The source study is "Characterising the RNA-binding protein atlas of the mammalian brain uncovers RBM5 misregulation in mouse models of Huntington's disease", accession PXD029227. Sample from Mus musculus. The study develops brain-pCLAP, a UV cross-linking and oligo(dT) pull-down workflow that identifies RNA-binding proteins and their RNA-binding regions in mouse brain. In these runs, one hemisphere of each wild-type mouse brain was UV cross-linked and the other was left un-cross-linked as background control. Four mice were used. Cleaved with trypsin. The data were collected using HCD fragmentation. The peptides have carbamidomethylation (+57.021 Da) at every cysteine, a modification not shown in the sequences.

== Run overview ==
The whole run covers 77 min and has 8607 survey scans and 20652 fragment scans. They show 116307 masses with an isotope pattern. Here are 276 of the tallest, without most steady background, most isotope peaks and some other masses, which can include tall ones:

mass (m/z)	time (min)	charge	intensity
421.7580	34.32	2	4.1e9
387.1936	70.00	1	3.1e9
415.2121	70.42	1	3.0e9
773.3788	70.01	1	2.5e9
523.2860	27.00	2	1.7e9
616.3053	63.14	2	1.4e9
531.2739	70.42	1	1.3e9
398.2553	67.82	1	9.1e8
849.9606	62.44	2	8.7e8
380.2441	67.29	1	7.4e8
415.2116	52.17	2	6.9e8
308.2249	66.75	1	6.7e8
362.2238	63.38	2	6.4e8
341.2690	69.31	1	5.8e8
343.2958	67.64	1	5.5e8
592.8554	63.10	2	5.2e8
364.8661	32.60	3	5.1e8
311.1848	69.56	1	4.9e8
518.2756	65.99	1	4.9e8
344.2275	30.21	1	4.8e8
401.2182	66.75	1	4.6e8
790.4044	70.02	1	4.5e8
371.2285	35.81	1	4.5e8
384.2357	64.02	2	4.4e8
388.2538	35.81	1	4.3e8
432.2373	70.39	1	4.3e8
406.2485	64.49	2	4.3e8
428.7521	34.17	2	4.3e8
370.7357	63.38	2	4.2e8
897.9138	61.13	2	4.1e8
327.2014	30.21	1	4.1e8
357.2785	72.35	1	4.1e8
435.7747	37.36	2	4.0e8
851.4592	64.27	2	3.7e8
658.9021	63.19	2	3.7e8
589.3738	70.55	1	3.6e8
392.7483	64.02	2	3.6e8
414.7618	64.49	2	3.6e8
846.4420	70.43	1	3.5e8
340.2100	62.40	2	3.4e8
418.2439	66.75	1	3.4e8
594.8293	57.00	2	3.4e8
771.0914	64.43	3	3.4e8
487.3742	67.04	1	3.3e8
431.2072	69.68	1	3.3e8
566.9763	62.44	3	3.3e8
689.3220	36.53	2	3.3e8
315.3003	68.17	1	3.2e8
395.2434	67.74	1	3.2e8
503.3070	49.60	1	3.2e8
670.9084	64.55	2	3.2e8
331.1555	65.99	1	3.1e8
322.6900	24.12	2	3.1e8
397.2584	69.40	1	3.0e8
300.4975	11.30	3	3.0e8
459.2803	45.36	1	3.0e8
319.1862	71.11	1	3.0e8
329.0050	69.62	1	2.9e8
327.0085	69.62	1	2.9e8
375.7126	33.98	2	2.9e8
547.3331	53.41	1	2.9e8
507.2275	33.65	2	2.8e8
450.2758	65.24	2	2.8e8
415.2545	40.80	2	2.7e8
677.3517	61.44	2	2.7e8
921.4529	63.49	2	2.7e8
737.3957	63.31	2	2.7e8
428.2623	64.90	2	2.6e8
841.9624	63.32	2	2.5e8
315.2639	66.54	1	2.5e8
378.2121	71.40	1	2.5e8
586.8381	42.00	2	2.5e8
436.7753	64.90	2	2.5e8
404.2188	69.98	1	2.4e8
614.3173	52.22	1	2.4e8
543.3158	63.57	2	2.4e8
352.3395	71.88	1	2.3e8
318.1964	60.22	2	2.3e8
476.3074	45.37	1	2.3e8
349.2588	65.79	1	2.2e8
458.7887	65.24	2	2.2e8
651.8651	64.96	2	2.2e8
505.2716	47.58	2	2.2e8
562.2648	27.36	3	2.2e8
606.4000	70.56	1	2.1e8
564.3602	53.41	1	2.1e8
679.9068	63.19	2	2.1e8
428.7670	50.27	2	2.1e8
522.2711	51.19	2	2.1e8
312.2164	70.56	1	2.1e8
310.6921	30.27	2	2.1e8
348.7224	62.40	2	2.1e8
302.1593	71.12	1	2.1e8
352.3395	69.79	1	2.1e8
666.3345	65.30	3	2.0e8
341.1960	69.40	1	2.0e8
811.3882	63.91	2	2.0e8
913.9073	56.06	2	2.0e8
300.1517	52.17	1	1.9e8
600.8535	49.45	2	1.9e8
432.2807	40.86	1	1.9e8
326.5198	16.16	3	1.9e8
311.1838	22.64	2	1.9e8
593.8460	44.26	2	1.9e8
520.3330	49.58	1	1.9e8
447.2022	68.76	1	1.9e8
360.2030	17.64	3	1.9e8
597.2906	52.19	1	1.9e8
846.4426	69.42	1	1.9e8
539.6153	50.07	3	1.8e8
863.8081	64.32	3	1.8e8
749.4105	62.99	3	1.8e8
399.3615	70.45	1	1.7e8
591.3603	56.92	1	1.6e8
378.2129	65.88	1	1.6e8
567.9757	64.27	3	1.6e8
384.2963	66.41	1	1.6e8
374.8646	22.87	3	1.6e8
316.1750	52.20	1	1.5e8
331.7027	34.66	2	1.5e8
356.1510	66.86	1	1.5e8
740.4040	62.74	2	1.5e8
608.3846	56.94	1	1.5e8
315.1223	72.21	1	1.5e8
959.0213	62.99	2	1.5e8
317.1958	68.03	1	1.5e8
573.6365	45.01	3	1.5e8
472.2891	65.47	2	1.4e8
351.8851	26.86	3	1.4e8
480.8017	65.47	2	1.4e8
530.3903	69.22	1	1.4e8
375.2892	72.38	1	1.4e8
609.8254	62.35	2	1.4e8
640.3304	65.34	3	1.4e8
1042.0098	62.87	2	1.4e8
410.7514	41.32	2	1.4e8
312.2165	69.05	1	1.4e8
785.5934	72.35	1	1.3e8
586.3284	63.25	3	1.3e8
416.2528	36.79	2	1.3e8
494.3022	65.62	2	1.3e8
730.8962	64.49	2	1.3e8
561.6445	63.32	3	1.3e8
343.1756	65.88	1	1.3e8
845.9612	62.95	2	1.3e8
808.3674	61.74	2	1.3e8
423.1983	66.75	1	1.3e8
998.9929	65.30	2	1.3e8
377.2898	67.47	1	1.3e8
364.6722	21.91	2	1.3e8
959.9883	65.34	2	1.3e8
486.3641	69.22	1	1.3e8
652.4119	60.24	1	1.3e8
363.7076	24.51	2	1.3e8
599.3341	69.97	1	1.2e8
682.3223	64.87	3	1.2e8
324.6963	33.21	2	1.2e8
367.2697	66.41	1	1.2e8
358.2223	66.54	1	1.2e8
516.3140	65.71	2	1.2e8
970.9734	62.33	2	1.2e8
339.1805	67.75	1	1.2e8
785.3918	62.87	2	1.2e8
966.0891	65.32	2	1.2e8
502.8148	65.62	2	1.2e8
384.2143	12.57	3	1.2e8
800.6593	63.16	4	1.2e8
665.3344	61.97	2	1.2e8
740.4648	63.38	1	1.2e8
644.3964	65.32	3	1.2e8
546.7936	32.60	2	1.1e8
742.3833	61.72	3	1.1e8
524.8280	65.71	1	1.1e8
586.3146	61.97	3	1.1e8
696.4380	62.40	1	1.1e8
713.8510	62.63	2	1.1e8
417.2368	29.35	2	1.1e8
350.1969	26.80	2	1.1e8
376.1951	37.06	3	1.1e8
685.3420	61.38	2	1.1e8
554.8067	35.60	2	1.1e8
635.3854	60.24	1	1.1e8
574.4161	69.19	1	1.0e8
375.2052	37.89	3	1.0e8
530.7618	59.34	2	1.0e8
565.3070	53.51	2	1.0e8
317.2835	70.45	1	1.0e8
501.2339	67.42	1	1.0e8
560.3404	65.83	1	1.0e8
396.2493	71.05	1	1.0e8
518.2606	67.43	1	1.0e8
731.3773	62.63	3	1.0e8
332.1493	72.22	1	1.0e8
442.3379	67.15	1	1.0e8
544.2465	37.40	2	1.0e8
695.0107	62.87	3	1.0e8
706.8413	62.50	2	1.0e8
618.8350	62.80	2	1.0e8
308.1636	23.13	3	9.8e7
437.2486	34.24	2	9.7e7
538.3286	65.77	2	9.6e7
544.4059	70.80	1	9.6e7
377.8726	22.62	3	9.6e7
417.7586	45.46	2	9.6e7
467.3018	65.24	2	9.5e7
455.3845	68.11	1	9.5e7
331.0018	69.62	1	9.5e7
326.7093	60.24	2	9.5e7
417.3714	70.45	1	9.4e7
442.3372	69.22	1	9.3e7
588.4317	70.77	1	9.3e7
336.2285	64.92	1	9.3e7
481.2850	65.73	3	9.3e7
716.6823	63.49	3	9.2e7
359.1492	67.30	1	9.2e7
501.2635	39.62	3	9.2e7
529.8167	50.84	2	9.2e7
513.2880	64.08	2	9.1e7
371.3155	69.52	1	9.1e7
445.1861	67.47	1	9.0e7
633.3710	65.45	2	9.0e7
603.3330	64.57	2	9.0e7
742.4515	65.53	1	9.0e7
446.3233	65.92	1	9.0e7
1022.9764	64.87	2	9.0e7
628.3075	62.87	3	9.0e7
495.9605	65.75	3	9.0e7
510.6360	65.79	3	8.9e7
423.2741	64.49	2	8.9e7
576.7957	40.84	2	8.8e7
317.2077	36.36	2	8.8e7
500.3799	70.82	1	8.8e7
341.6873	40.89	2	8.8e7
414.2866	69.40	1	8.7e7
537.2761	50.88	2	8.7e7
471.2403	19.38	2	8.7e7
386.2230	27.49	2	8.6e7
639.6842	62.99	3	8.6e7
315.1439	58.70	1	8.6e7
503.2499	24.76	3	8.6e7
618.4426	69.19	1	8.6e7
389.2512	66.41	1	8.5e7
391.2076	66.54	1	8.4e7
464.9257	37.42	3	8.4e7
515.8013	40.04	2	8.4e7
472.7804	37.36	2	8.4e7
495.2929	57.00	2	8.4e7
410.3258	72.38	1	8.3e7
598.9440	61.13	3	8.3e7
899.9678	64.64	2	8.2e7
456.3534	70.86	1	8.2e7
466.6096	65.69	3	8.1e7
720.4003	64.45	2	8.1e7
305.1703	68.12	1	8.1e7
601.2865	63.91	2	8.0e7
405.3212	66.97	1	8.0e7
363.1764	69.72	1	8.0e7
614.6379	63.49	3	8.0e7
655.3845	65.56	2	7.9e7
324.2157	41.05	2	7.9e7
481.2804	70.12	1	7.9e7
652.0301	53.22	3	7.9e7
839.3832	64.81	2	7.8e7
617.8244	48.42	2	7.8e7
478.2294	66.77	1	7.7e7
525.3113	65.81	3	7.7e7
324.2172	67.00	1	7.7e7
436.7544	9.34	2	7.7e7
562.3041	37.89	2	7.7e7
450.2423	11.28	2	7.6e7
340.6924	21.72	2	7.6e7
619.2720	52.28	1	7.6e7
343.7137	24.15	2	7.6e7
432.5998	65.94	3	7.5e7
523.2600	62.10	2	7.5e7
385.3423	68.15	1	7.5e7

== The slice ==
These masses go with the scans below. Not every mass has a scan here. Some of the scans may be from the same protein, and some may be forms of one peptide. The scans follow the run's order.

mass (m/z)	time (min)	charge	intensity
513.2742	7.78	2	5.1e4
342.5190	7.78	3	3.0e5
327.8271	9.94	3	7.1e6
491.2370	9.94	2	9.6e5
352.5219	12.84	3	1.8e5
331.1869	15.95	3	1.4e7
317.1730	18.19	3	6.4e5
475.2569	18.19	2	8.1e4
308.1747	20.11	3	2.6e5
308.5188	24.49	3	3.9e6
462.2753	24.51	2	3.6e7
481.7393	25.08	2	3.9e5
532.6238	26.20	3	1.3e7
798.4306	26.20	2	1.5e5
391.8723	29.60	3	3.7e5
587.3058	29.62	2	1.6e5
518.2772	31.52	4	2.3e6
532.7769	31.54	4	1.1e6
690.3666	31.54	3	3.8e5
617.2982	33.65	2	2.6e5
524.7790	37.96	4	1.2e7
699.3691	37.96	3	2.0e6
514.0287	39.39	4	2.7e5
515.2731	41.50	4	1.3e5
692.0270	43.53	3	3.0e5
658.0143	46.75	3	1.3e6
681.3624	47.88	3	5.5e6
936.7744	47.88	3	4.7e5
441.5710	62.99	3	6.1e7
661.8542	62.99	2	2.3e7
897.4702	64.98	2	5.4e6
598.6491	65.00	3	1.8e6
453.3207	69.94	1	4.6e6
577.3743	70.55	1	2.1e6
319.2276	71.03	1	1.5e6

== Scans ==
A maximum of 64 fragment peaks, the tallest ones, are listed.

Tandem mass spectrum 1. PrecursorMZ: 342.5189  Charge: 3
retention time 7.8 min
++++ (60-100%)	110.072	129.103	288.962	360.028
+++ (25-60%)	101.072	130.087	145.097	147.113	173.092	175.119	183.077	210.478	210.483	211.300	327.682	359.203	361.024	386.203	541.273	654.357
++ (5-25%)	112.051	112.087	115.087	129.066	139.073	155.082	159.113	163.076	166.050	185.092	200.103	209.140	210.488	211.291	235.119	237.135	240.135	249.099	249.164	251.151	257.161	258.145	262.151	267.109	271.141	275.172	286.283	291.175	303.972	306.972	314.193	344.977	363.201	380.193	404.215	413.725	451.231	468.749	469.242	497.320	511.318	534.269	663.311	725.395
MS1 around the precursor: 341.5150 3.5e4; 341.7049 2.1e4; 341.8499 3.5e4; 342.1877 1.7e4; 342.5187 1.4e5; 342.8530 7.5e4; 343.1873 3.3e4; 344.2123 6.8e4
Identified fragments: 147.113 y1; 275.172 y2; 404.215 y3; 541.273 y4; 271.141 y4++; 654.357 y5; 327.682 y5++; 725.395 y6; 363.201 y6++; 413.725 y7++; 200.103 b2; 129.103 y1-H2O; 130.087 y1-NH3; 257.161 y2-H2O; 258.145 y2-NH3; 386.203 y3-H2O; 468.749 y8-H2O++; 469.242 y8-NH3++; 183.077 b2-NH3; 380.193 internal-LHE; 451.231 internal-ALHE; 101.072 Q immonium; 110.072 H immonium
Best match: AQTALHEQK (99%)
Source protein: CUGBP, Elav-like family member 5 (Celf5, D3Z4T1)

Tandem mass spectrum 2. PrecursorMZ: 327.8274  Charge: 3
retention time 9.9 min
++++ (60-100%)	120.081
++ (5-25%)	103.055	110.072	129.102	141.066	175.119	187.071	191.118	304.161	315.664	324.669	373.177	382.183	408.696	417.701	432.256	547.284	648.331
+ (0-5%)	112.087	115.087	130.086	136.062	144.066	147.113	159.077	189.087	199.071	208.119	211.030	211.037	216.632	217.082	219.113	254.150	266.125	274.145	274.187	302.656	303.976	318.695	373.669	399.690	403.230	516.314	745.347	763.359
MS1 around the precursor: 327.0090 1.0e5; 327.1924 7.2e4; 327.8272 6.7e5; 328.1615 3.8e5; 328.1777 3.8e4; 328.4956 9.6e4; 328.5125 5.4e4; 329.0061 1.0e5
Identified fragments: 175.119 y1; 304.161 y2; 432.256 y3; 216.632 y3++; 547.284 y4; 274.145 y4++; 648.331 y5; 324.669 y5++; 763.359 y6; 382.183 y6++; 417.701 y7++; 219.113 b2; 208.119 y3-NH3++; 315.664 y5-H2O++; 745.347 y6-H2O; 373.177 y6-H2O++; 373.669 y6-NH3++; 408.696 y7-H2O++; 191.118 a2; 159.077 internal-AD-CO; 187.071 internal-AD; 189.087 internal-DT-CO; 199.071 internal-DT-H2O; 217.082 internal-DT; 112.087 R-NH3 immonium; 120.081 F immonium
Best match: FADTDKER (99%)
Source protein: CUGBP Elav-like family member 4 (Celf4, Q7TSY6)

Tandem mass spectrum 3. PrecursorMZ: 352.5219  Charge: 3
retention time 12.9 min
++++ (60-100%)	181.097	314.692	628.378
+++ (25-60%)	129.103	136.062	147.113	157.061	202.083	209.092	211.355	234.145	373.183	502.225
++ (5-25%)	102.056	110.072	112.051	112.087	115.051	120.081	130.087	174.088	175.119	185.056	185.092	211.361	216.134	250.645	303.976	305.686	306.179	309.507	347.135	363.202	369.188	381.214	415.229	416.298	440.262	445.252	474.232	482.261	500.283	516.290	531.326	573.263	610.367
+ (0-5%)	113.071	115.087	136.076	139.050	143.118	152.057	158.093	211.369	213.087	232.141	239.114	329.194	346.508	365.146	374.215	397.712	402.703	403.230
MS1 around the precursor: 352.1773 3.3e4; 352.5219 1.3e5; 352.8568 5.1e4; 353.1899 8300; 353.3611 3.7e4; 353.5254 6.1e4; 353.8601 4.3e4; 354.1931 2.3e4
Identified fragments: 147.113 y1; 416.298 y3; 531.326 y4; 628.378 y5; 314.692 y5++; 415.229 y7++; 309.507 y8+++; 129.103 y1-H2O; 130.087 y1-NH3; 610.367 y5-H2O; 305.686 y5-H2O++; 306.179 y5-NH3++; 363.202 y6-NH3++; 209.092 b2-H2O; 102.056 a1; 369.188 internal-PDR; 112.087 R-NH3 immonium
Best match: EPSNPDRLK (99%)
Source protein: Eukaryotic translation initiation factor 4B (Eif4b, Q8BGD9)

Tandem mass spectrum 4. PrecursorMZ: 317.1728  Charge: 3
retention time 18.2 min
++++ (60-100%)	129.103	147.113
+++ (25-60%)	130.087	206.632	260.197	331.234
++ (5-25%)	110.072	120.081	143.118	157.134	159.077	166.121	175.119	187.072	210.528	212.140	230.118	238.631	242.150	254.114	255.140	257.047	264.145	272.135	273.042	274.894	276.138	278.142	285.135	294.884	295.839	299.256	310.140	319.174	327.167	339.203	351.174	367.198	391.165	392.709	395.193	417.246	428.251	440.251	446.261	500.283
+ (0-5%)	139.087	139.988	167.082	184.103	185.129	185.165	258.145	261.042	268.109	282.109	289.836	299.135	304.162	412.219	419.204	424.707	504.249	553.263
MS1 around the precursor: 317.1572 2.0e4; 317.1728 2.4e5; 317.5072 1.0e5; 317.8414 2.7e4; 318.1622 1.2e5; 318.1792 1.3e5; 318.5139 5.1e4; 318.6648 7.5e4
Identified fragments: 147.113 y1; 260.197 y2; 331.234 y3; 166.121 y3++; 446.261 y4; 276.138 b2; 391.165 b3; 504.249 b4; 310.140 b5++; 129.103 y1-H2O; 130.087 y1-NH3; 428.251 y4-H2O; 212.140 b2-CH4SO; 327.167 b3-CH4SO; 440.251 b4-CH4SO; 295.839 prec-CH4SO+++
Best match: M[Oxidation]KDLDAIK (99%)
Source protein: CUGBP, Elav-like family member 5 (Celf5, D3Z4T1)

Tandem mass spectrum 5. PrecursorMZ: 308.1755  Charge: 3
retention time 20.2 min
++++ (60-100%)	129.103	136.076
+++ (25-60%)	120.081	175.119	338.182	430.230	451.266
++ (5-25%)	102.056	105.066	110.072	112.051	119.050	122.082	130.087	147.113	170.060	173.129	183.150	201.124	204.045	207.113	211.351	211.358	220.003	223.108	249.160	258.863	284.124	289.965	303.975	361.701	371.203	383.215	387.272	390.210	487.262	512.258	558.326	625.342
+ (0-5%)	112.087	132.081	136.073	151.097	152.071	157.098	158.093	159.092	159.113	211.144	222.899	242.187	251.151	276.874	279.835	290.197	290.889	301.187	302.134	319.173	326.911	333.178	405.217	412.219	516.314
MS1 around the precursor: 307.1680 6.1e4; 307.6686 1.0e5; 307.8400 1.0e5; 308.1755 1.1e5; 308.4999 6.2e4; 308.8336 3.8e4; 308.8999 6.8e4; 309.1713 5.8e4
Identified fragments: 175.119 y1; 338.182 y2; 451.266 y3; 361.701 y5++; 405.217 y6++; 201.124 b2; 158.093 y1-NH3; 173.129 a2; 112.087 R-NH3 immonium; 136.076 Y immonium
Best match: LSRDLYR (40%) / LSPLEHAR (35%) / something unlisted (25%)

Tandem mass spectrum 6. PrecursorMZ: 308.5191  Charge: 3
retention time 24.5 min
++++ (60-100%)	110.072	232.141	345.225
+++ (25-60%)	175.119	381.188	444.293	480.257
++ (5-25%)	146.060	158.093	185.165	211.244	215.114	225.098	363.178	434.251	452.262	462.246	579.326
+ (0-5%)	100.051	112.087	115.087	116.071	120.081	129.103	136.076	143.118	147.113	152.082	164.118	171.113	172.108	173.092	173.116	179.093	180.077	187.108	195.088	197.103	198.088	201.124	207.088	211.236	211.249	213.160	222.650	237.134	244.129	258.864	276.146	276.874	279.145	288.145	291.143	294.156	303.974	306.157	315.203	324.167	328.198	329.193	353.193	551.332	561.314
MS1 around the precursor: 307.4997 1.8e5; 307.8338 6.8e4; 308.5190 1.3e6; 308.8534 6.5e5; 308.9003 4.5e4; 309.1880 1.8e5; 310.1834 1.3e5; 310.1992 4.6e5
Identified fragments: 175.119 y1; 232.141 y2; 345.225 y3; 173.116 y3++; 444.293 y4; 222.650 y4++; 225.098 b2; 324.167 b3; 381.188 b4; 480.257 b5; 579.326 b6; 158.093 y1-NH3; 215.114 y2-NH3; 328.198 y3-NH3; 207.088 b2-H2O; 306.157 b3-H2O; 363.178 b4-H2O; 462.246 b5-H2O; 561.314 b6-H2O; 197.103 a2; 353.193 a4; 452.262 a5; 551.332 a6; 143.118 internal-IG-CO; 171.113 internal-IG; 185.165 internal-VI-CO; 187.108 internal-SV; 213.160 internal-VI; 244.129 internal-SVG; 110.072 H immonium; 112.087 R-NH3 immonium
Best match: HSVGVVIGR (99%)
Source protein: Far upstream element-binding protein 2 (Khsrp, Q3U0V1)

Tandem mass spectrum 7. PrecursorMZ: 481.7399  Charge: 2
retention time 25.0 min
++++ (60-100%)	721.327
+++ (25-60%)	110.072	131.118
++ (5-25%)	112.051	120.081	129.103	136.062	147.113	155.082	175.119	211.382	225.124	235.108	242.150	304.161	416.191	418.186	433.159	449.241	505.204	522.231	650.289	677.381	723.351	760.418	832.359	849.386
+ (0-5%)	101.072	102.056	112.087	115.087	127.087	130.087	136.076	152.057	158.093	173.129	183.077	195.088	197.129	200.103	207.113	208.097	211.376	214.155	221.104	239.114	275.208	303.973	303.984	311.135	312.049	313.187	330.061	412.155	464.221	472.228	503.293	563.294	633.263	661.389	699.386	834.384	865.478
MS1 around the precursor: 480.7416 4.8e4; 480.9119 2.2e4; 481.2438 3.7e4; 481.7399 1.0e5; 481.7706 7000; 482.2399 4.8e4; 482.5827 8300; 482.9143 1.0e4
Identified fragments: 175.119 y1; 304.161 y2; 522.231 y3; 650.289 y4; 721.327 y5; 849.386 y6; 242.150 b2; 313.187 b3; 158.093 y1-NH3; 505.204 y3-NH3; 633.263 y4-NH3; 832.359 y6-NH3; 416.191 y6-H2O++; 225.124 b2-NH3; 214.155 a2; 200.103 internal-QA; 101.072 Q immonium; 102.056 E immonium; 112.087 R-NH3 immonium
Best match: LQAQW[Dioxidation]ER (90%)
Source protein: Spectrin beta chain (Sptbn2, Q68FG2)

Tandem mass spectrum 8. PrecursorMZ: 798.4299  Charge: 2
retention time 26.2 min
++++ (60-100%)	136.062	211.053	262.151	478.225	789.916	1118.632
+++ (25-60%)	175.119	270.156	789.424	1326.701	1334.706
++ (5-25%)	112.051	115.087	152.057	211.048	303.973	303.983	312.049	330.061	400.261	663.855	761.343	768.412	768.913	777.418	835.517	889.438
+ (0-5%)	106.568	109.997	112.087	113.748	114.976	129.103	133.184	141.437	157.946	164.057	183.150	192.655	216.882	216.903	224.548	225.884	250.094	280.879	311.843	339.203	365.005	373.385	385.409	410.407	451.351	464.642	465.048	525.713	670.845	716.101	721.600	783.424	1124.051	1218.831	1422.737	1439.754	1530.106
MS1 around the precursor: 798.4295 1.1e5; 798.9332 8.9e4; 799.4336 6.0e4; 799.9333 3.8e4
Identified fragments: 175.119 y1; 262.151 y2; 478.225 y4; 761.343 y7; 889.438 y8; 1326.701 y12; 663.855 y12++; 270.156 b2; 835.517 b7; 1118.632 b10; 1334.706 b12; 789.424 prec-H2O++; 789.916 prec-NH3++; 339.203 internal-PIQ; 112.087 R-NH3 immonium
Best match: [Acetyl]-ARPIQVKPADSESR (90%)
Source protein: CUGBP, Elav-like family member 5 (Celf5, D3Z4T1)

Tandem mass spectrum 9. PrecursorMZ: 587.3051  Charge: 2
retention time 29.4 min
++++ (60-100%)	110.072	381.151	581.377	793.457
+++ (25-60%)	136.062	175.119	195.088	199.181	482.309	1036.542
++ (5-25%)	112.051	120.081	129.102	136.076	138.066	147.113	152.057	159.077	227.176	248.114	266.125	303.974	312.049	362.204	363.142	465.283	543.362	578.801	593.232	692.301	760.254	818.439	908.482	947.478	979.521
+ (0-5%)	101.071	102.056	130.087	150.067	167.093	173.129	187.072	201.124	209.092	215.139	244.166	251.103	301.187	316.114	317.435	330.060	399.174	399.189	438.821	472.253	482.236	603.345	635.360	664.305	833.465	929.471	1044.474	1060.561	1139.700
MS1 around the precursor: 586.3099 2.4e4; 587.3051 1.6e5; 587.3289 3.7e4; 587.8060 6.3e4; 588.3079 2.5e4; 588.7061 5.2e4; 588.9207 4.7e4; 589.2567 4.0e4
Identified fragments: 175.119 y1; 482.309 y4; 581.377 y5; 793.457 y7; 908.482 y8; 979.521 y9; 1036.542 y10; 195.088 b2; 266.125 b3; 381.151 b4; 593.232 b6; 692.301 b7; 465.283 y4-NH3; 248.114 b3-H2O; 363.142 b4-H2O; 167.093 a2; 664.305 a7; 159.077 internal-AD-CO; 187.072 internal-AD; 110.072 H immonium
Best match: HGADPDVPPLR (99%)
Source protein: CUGBP, Elav-like family member 5 (Celf5, D3Z4T1)

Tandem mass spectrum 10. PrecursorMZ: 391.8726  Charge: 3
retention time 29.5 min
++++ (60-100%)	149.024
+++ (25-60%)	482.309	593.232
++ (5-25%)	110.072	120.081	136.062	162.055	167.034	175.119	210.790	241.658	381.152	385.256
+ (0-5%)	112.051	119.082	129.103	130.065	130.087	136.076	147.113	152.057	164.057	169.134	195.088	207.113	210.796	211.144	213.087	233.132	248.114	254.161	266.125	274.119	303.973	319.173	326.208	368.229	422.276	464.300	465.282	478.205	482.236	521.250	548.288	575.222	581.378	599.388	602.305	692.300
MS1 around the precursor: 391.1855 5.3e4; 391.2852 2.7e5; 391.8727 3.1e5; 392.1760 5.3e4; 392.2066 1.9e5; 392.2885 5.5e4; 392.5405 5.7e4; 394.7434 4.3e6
Same neutral mass as scan 9, at another charge and at about the same time. The peaks in common include that scan's b2, b3, b4, b6, b7, y1, y4 and y5.
Identified fragments: 175.119 y1; 385.256 y3; 482.309 y4; 241.658 y4++; 581.378 y5; 195.088 b2; 266.125 b3; 381.152 b4; 478.205 b5; 593.232 b6; 692.300 b7; 368.229 y3-NH3; 464.300 y4-H2O; 465.282 y4-NH3; 248.114 b3-H2O; 575.222 b6-H2O; 211.144 internal-PL; 213.087 internal-DP; 110.072 H immonium
Best match: HGADPDVPPLR (99%)
Source protein: CUGBP, Elav-like family member 5 (Celf5, D3Z4T1)

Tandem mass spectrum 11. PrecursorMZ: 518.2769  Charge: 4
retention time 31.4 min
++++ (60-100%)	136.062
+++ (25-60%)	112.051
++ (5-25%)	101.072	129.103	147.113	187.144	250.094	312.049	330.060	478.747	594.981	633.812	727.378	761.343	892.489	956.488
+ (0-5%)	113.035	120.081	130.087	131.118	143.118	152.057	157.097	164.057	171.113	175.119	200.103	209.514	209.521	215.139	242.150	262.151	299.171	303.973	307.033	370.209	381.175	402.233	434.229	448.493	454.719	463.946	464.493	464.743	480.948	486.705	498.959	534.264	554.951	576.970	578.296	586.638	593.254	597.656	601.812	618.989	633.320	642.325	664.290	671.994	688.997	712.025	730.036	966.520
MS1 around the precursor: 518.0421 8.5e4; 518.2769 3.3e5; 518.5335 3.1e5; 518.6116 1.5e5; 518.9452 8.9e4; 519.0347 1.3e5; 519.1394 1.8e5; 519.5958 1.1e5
Identified fragments: 175.119 y1; 262.151 y2; 593.254 y5; 664.290 y6; 761.343 y7; 381.175 y7++; 618.989 y17+++; 464.493 y17++++; 215.139 b2; 187.144 a2; 101.072 Q immonium; 464.743 y17++++ isotope
Best match: TLP[Oxidation]GMARPIQVKPADSESR at M+1 (50%) / TLPGM[Oxidation]ARPIQVKPADSESR at M+1 (35%) / something unlisted (15%)
Source protein: CUGBP, Elav-like family member 5 (Celf5, D3Z4T1), if the peptide is right

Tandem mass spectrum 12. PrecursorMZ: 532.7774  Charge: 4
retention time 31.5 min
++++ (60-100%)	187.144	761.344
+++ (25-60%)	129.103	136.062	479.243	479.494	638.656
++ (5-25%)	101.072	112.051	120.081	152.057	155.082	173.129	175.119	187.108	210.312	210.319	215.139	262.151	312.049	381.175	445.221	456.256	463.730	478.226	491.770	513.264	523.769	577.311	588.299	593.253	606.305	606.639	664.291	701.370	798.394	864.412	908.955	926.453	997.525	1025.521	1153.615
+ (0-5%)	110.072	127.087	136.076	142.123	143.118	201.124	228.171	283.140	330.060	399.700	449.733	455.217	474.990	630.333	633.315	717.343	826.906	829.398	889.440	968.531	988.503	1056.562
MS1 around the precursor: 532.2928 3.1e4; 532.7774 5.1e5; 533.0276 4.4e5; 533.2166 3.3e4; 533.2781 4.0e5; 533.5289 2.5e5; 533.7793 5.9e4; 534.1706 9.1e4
Identified fragments: 175.119 y1; 262.151 y2; 478.226 y4; 593.253 y5; 664.291 y6; 761.344 y7; 381.175 y7++; 889.440 y8; 445.221 y8++; 988.503 y9; 908.955 y16++; 606.305 y16+++; 638.656 y17+++; 479.243 y17++++; 215.139 b2; 187.144 a2; 127.087 internal-PG-CO; 155.082 internal-PG; 228.171 internal-VK; 101.072 Q immonium; 479.494 y17++++ isotope; 606.639 y16+++ isotope
Best match: TLPGM[Dioxidation]NRPIQVKPADSESR (80%) / something unlisted (20%)
Source protein: CUGBP Elav-like family member 4 (Celf4, Q7TSY6) (or a close relative), if the peptide is right

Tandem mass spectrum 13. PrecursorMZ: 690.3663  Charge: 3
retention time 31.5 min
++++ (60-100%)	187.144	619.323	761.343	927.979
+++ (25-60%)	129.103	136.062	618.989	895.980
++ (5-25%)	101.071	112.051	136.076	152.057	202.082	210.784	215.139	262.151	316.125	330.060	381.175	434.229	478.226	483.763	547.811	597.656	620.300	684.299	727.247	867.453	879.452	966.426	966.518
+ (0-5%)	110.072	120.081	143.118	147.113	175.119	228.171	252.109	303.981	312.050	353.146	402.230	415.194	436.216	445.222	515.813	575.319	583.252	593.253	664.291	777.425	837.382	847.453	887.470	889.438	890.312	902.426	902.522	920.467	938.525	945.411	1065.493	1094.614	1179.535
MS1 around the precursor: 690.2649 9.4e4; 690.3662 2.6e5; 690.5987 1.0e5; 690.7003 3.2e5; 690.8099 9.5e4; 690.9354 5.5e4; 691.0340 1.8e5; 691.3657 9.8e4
Compared with scan 8, the neutral mass is about 473.23 Da heavier. Shared peaks include scan 8's y1, y2, y4, y7 and y8.
Identified fragments: 175.119 y1; 262.151 y2; 478.226 y4; 593.253 y5; 664.291 y6; 761.343 y7; 381.175 y7++; 889.438 y8; 445.222 y8++; 777.425 y14++; 879.452 y16++; 927.979 y17++; 618.989 y17+++; 215.139 b2; 436.216 y8-H2O++; 847.453 y16-CH4SO++; 895.980 y17-CH4SO++; 187.144 a2; 101.071 Q immonium; 619.323 y17+++ isotope
Best match: TLPGM[Oxidation]ARPIQVKPADSESR (99%)
Source protein: CUGBP, Elav-like family member 5 (Celf5, D3Z4T1)
Likely co-fragmented peptide: GGHMDDGGYSM[Oxidation]NFTM[Oxidation]SSSR, 3+, precursor 690.27. Ions: 252.109 b3; 583.252 y5; 684.299 y6; 727.247 b8; 890.312 b9; 945.411 y8

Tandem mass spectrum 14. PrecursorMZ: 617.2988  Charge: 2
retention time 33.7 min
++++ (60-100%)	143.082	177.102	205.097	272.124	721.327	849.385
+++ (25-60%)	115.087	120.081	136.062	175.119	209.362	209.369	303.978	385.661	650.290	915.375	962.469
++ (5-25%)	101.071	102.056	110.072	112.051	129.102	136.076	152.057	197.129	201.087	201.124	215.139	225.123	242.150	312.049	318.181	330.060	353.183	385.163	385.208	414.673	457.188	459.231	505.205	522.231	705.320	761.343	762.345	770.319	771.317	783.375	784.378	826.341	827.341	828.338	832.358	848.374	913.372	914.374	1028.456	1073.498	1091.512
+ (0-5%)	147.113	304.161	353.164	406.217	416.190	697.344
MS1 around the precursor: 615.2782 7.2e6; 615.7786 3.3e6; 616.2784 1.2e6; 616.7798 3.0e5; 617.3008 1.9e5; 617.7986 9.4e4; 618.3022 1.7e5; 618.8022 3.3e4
Relative to scan 7, the neutral mass is about 271.12 Da heavier. Recurring here: that scan's y1, y2, y3, y4, y5 and y6.
Identified fragments: 175.119 y1; 304.161 y2; 522.231 y3; 650.290 y4; 721.327 y5; 849.385 y6; 962.469 y7; 1091.512 y8; 143.082 b2; 272.124 b3; 385.208 b4; 505.205 y3-NH3; 832.358 y6-NH3; 416.190 y6-H2O++; 1073.498 y8-H2O; 115.087 a2; 201.087 internal-AE; 242.150 internal-LQ; 101.071 Q immonium; 102.056 E immonium
Best match: AAELQAQW[Dioxidation]ER (90%)
Source protein: Spectrin beta chain (Sptbn2, Q68FG2)

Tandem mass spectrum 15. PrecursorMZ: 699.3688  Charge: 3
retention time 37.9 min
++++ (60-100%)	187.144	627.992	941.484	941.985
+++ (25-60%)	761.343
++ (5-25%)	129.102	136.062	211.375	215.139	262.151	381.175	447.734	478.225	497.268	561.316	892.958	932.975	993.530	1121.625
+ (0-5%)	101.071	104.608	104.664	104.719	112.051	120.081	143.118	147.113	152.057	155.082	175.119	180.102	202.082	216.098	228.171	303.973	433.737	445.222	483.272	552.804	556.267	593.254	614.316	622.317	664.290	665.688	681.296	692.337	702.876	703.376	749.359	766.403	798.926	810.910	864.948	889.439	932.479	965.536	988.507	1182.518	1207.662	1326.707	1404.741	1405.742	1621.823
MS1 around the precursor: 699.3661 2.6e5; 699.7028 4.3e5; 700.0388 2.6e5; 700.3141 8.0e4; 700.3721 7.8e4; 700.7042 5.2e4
Identified fragments: 175.119 y1; 262.151 y2; 478.225 y4; 593.254 y5; 664.290 y6; 761.343 y7; 381.175 y7++; 889.439 y8; 445.222 y8++; 988.507 y9; 1326.707 y12; 798.926 y14++; 892.958 y16++; 941.484 y17++; 627.992 y17+++; 665.688 y18+++; 215.139 b2; 1207.662 b11; 932.479 y17-H2O++; 932.975 y17-NH3++; 187.144 a2; 155.082 internal-PG; 228.171 internal-VK; 556.267 internal-PGMNR; 101.071 Q immonium; 941.985 y17++ isotope
Best match: TLPGMNRPIQVKPADSESR (99%)
Source protein: CUGBP Elav-like family member 4 (Celf4, Q7TSY6) (or a close relative)

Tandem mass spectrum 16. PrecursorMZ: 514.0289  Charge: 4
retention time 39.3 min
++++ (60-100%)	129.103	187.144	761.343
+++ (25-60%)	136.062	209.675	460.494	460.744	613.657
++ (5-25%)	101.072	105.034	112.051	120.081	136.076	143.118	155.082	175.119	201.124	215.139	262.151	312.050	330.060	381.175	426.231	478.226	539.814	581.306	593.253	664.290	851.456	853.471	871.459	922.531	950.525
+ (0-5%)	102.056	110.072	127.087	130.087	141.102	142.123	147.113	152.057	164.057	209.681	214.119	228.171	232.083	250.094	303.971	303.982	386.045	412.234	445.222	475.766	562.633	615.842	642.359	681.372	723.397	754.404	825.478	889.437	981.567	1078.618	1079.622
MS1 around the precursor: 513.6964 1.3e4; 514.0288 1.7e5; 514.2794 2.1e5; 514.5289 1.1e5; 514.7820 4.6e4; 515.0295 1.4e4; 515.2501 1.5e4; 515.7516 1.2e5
Relative to scan 13, this peptide measures about 15.99 Da lighter. The peaks in common include scan 13's y2, y4, y5, y6, y7, y7++, y8 and y8++. Moved by the same mass, divided by the ion's charge: that scan's y16++ to 871.459, y17+++ to 613.657.
Identified fragments: 175.119 y1; 262.151 y2; 478.226 y4; 593.253 y5; 664.290 y6; 761.343 y7; 381.175 y7++; 889.437 y8; 445.222 y8++; 871.459 y16++; 581.306 y16+++; 613.657 y17+++; 460.494 y17++++; 215.139 b2; 187.144 a2; 127.087 internal-PG-CO; 155.082 internal-PG; 228.171 internal-VK; 101.072 Q immonium; 102.056 E immonium; 460.744 y17++++ isotope
Best match: TLPGMARPIQVKPADSESR (99%)
Source protein: CUGBP, Elav-like family member 5 (Celf5, D3Z4T1)

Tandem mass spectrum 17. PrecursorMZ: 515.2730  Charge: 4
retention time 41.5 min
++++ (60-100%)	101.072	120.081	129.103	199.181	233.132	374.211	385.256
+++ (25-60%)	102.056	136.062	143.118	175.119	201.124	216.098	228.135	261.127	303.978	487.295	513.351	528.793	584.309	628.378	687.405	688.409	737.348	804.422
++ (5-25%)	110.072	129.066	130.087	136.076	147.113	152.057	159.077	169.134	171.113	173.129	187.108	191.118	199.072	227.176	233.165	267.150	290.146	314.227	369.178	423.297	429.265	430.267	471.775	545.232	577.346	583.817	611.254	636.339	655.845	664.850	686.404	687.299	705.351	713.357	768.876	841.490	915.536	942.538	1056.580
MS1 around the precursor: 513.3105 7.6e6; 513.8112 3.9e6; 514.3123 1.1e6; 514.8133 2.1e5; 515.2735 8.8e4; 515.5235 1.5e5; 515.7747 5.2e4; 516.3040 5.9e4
Identified fragments: 175.119 y1; 385.256 y3; 513.351 y4; 628.378 y5; 841.490 y7; 942.538 y8; 471.775 y8++; 1056.580 y9; 528.793 y9++; 636.339 y11++; 664.850 y12++; 261.127 b2; 374.211 b3; 487.295 b4; 583.817 y10-H2O++; 584.309 y10-NH3++; 655.845 y12-H2O++; 423.297 b4-CH4SO; 713.357 b6-NH3; 233.132 a2; 101.072 Q immonium
Best match: M[Oxidation]ILIQDGSQNTNVDKPLR (99%)
Source protein: Far upstream element-binding protein 2 (Khsrp, Q3U0V1)

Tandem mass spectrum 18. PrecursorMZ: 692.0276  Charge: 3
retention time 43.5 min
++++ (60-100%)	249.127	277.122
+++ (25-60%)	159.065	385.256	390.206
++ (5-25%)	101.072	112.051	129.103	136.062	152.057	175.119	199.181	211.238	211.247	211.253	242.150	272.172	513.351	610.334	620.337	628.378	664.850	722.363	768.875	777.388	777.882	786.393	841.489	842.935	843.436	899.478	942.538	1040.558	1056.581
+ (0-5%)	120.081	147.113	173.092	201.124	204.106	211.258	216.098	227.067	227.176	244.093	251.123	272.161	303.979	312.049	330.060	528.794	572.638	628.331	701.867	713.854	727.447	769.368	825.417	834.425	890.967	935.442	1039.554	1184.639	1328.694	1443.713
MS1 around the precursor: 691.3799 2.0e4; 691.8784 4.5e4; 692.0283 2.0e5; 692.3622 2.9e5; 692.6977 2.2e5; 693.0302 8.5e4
Relative to scan 17, this peptide measures about 16.00 Da heavier. The peaks in common include that scan's y3, y4, y5, y7, y8, y9, y9++ and y12++. Shifted by that mass: scan 17's b2 to 277.122, b3 to 390.206.
Identified fragments: 175.119 y1; 385.256 y3; 513.351 y4; 628.378 y5; 727.447 y6; 841.489 y7; 942.538 y8; 1056.581 y9; 528.794 y9++; 1184.639 y10; 1328.694 y12; 664.850 y12++; 1443.713 y13; 722.363 y13++; 786.393 y14++; 842.935 y15++; 899.478 y16++; 277.122 b2; 390.206 b3; 1039.554 y9-NH3; 713.854 y13-NH3++; 777.388 y14-H2O++; 777.882 y14-NH3++; 834.425 y15-NH3++; 890.967 y16-NH3++; 249.127 a2; 199.181 internal-IL-CO; 216.098 internal-SQ; 227.176 internal-IL; 242.150 internal-IQ; 244.093 internal-QD; 101.072 Q immonium; 843.436 y15++ isotope
Best match: M[Dioxidation]ILIQDGSQNTNVDKPLR (85%) / something unlisted (15%)
Source protein: Far upstream element-binding protein 2 (Khsrp, Q3U0V1)

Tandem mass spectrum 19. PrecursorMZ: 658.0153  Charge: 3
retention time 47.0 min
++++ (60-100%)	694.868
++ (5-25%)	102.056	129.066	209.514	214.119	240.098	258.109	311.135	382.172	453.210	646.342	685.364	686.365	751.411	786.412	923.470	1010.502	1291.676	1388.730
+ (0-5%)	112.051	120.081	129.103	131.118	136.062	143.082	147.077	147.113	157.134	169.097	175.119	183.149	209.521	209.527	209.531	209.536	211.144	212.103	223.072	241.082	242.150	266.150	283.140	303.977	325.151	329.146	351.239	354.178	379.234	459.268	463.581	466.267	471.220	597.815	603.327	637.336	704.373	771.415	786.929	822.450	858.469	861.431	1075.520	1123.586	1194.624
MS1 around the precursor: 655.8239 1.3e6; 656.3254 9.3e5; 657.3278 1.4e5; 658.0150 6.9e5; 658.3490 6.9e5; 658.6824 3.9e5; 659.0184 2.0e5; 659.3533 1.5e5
Identified fragments: 175.119 y1; 459.268 y4; 685.364 y6; 786.412 y7; 923.470 y8; 1010.502 y9; 1123.586 y10; 1194.624 y11; 597.815 y11++; 1291.676 y12; 646.342 y12++; 1388.730 y13; 694.868 y13++; 751.411 y14++; 786.929 y15++; 822.450 y16++; 258.109 b2; 329.146 b3; 471.220 b5; 637.336 y12-H2O++; 240.098 b2-H2O; 241.082 b2-NH3; 311.135 b3-H2O; 382.172 b4-H2O; 453.210 b5-H2O; 102.056 a1; 143.082 internal-AA; 169.097 internal-PA; 183.149 internal-LP-CO; 211.144 internal-LP; 214.119 internal-AAA; 266.150 internal-PPA; 379.234 internal-ALPP; 466.267 internal-PPALS; 603.327 internal-PPALSH
Best match: EQAAALPPALSHTPEVQGR (99%)
Source protein: Spectrin beta chain (Sptbn2, Q68FG2)

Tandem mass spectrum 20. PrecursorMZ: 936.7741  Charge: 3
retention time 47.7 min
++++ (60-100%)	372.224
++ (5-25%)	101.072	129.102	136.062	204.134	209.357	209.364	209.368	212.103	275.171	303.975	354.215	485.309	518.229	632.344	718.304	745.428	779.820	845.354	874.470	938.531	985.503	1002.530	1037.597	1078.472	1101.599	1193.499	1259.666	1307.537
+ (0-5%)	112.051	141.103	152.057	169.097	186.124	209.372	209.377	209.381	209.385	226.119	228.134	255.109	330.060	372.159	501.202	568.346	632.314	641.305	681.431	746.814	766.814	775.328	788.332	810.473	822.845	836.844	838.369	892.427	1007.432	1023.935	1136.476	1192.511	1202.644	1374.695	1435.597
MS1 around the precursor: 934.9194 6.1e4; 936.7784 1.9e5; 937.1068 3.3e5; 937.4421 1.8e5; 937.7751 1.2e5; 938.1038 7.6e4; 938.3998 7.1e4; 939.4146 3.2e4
Identified fragments: 204.134 y2; 275.171 y3; 372.224 y4; 485.309 y5; 632.344 y6; 745.428 y7; 874.470 y8; 1002.530 y9; 1101.599 y10; 1202.644 y11; 1259.666 y12; 212.103 b3; 641.305 b7; 1007.432 b10; 1078.472 b11; 1193.499 b12; 1307.537 b14; 1435.597 b15; 718.304 b15++; 775.328 b16++; 129.102 y1-H2O; 186.124 y2-H2O; 354.215 y4-H2O; 568.346 y6-CH4SO; 681.431 y7-CH4SO; 810.473 y8-CH4SO; 938.531 y9-CH4SO; 985.503 y9-NH3; 1037.597 y10-CH4SO; 766.814 b16-NH3++; 845.354 b18-H2O++; 1023.935 b21-NH3++; 141.103 internal-PA-CO; 169.097 internal-PA; 226.119 internal-PAG; 228.134 internal-VQ; 518.229 internal-QEIM[Oxidation]; 101.072 Q immonium
Best match: GGPPGQFHDNAN[Deamidated]GGQNGTVQEIM[Oxidation]IPAGK (95%)
Source protein: Far upstream element-binding protein 2 (Khsrp, Q3U0V1)

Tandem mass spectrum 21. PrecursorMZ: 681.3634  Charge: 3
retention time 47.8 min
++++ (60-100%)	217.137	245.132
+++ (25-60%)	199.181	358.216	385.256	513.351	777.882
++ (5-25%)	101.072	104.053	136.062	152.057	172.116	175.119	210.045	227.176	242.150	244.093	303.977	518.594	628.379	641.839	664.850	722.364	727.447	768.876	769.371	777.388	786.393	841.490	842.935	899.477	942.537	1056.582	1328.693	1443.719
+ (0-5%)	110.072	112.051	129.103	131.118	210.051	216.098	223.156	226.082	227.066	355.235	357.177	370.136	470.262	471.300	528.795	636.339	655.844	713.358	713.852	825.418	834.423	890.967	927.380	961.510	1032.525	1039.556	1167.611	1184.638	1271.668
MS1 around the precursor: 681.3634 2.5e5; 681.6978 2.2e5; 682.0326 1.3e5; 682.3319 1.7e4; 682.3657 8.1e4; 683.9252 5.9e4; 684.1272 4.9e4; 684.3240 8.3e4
Relative to scan 17, this peptide measures about 15.99 Da lighter. Recurring here: scan 17's y4, y5, y7, y8, y9, y9++, y11++ and y12++. Moved by the same mass: scan 17's b2 to 245.132, b3 to 358.216, b4 to 471.300.
Identified fragments: 175.119 y1; 385.256 y3; 513.351 y4; 628.379 y5; 727.447 y6; 841.490 y7; 942.537 y8; 1056.582 y9; 528.795 y9++; 1184.638 y10; 1271.668 y11; 636.339 y11++; 1328.693 y12; 664.850 y12++; 1443.719 y13; 722.364 y13++; 786.393 y14++; 842.935 y15++; 899.477 y16++; 245.132 b2; 358.216 b3; 471.300 b4; 1039.556 y9-NH3; 1167.611 y10-NH3; 655.844 y12-H2O++; 713.358 y13-H2O++; 713.852 y13-NH3++; 777.388 y14-H2O++; 777.882 y14-NH3++; 834.423 y15-NH3++; 890.967 y16-NH3++; 217.137 a2; 199.181 internal-IL-CO; 216.098 internal-SQ; 227.176 internal-IL; 242.150 internal-IQ; 244.093 internal-QD; 355.235 internal-LIQ; 357.177 internal-IQD; 470.262 internal-LIQD; 101.072 Q immonium; 104.053 M immonium
Best match: MILIQDGSQNTNVDKPLR (99%)
Source protein: Far upstream element-binding protein 2 (Khsrp, Q3U0V1)

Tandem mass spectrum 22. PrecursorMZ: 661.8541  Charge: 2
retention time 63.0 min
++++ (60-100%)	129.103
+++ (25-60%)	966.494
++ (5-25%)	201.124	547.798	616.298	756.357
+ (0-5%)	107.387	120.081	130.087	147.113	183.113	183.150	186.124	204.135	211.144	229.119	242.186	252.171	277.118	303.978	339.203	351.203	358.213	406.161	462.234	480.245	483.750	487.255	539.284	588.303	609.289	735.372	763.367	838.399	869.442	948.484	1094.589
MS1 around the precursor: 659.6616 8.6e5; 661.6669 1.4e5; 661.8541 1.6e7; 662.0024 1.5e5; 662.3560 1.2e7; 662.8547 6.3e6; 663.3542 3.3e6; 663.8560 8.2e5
Identified fragments: 147.113 y1; 204.135 y2; 351.203 y3; 480.245 y4; 609.289 y5; 756.357 y6; 869.442 y7; 966.494 y8; 483.750 y8++; 1094.589 y9; 547.798 y9++; 229.119 b2; 129.103 y1-H2O; 130.087 y1-NH3; 186.124 y2-H2O; 462.234 y4-H2O; 948.484 y8-H2O; 539.284 y9-NH3++; 339.203 b3-H2O; 201.124 a2; 183.150 internal-PL-CO; 211.144 internal-PL; 242.186 internal-LK; 277.118 internal-FE; 358.213 internal-PLF; 406.161 internal-FEE; 487.255 internal-PLFE; 616.298 internal-PLFEE; 763.367 internal-PLFEEF; 120.081 F immonium
Best match: DLKPLFEEFGK (99%)
Source protein: CUGBP Elav-like family member 4 (Celf4, Q7TSY6)

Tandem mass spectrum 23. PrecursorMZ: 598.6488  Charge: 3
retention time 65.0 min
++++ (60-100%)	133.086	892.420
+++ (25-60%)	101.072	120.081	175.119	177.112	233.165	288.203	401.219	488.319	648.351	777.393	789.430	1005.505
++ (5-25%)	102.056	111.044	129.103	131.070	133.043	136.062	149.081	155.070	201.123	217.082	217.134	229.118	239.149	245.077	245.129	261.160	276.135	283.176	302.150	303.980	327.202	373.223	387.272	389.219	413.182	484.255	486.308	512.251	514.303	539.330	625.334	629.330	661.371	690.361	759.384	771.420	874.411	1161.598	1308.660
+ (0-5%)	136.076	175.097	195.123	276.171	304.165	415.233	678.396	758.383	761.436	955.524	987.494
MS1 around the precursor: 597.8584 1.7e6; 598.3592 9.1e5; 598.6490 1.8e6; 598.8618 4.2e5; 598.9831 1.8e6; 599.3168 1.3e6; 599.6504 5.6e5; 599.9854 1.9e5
Identified fragments: 175.119 y1; 288.203 y2; 387.272 y3; 488.319 y4; 648.351 y5; 777.393 y6; 892.420 y7; 1005.505 y8; 1161.598 y10; 1308.660 y11; 261.160 b2; 389.219 b3; 690.361 b6; 789.430 b7; 759.384 y6-H2O; 874.411 y7-H2O; 987.494 y8-H2O; 758.383 y13-H2O++; 771.420 b7-H2O; 233.165 a2; 761.436 a7; 201.123 internal-TV; 217.082 internal-DE-CO; 217.134 internal-PF-CO; 229.118 internal-ID; 245.077 internal-DE; 245.129 internal-PF; 276.135 internal-FQ; 302.150 internal-PFG; 304.165 internal-FGV; 401.219 internal-PFGV; 514.303 internal-PFGVI; 629.330 internal-PFGVID; 101.072 Q immonium; 102.056 E immonium; 120.081 F immonium; 133.043 C(cam) immonium
Best match: LFQPFGVIDECTVLR (99%)
Source protein: CUGBP, Elav-like family member 5 (Celf5, D3Z4T1)

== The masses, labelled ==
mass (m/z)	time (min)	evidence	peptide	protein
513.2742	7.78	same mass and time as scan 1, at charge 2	AQTALHEQK	Celf5
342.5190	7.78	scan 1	AQTALHEQK	Celf5
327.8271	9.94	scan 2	FADTDKER	Celf4
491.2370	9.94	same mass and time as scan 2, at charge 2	FADTDKER	Celf4
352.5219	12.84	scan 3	EPSNPDRLK	Eif4b
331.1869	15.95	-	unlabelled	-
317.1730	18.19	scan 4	M[Oxidation]KDLDAIK	Celf5
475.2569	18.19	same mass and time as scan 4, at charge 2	M[Oxidation]KDLDAIK	Celf5
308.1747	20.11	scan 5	LSRDLYR (only a guess)	-
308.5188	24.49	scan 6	HSVGVVIGR	Khsrp
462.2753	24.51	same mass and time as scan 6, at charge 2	HSVGVVIGR	Khsrp
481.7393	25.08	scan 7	LQAQW[Dioxidation]ER	Sptbn2
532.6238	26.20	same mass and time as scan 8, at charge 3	[Acetyl]-ARPIQVKPADSESR	Celf5
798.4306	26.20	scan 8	[Acetyl]-ARPIQVKPADSESR	Celf5
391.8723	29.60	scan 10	HGADPDVPPLR	Celf5
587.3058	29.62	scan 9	HGADPDVPPLR	Celf5
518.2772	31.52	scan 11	TLP[Oxidation]GMARPIQVKPADSESR at M+1 (only a guess)	Celf5, if the peptide is right
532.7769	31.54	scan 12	TLPGM[Dioxidation]NRPIQVKPADSESR (uncertain)	Celf4 (or a close relative), if the peptide is right
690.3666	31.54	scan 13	TLPGM[Oxidation]ARPIQVKPADSESR	Celf5
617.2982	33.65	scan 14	AAELQAQW[Dioxidation]ER	Sptbn2
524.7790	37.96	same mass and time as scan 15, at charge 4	TLPGMNRPIQVKPADSESR	Celf4 (or a close relative)
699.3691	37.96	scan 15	TLPGMNRPIQVKPADSESR	Celf4 (or a close relative)
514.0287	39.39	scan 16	TLPGMARPIQVKPADSESR	Celf5
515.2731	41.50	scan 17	M[Oxidation]ILIQDGSQNTNVDKPLR	Khsrp
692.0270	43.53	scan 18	M[Dioxidation]ILIQDGSQNTNVDKPLR	Khsrp
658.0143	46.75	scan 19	EQAAALPPALSHTPEVQGR	Sptbn2
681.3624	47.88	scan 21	MILIQDGSQNTNVDKPLR	Khsrp
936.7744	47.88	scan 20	GGPPGQFHDNAN[Deamidated]GGQNGTVQEIM[Oxidation]IPAGK	Khsrp
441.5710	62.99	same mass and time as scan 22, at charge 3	DLKPLFEEFGK	Celf4
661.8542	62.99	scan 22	DLKPLFEEFGK	Celf4
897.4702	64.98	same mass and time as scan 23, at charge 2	LFQPFGVIDECTVLR	Celf5
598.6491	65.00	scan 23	LFQPFGVIDECTVLR	Celf5
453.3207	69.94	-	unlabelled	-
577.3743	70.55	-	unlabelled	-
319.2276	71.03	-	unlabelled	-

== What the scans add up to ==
- Scans 1, 4, 8, 9, 10, 13, 16 and 23: 6 peptides of CUGBP, Elav-like family member 5 (Celf5, D3Z4T1). These scans cover residues 1-8, 64-91, 115-129 and 361-371 of its 395 residues. Scan 11 may belong here too.
- Scans 2, 15 and 22: 3 peptides of CUGBP Elav-like family member 4 (Celf4, Q7TSY6). These scans cover residues 69-79, 120-138 and 229-236 of its 486 residues. 1 of the peptides could also come from a close relative. Scan 12 may belong here too.
- Scans 6, 17, 18, 20 and 21: 3 peptides of Far upstream element-binding protein 2 (Khsrp, Q3U0V1). These scans cover residues 218-245, 268-285 and 333-341 of its 748 residues.
- Scans 7, 14 and 19: 3 peptides of Spectrin beta chain (Sptbn2, Q68FG2). These scans cover residues 722-731 and 808-826 of its 2388 residues.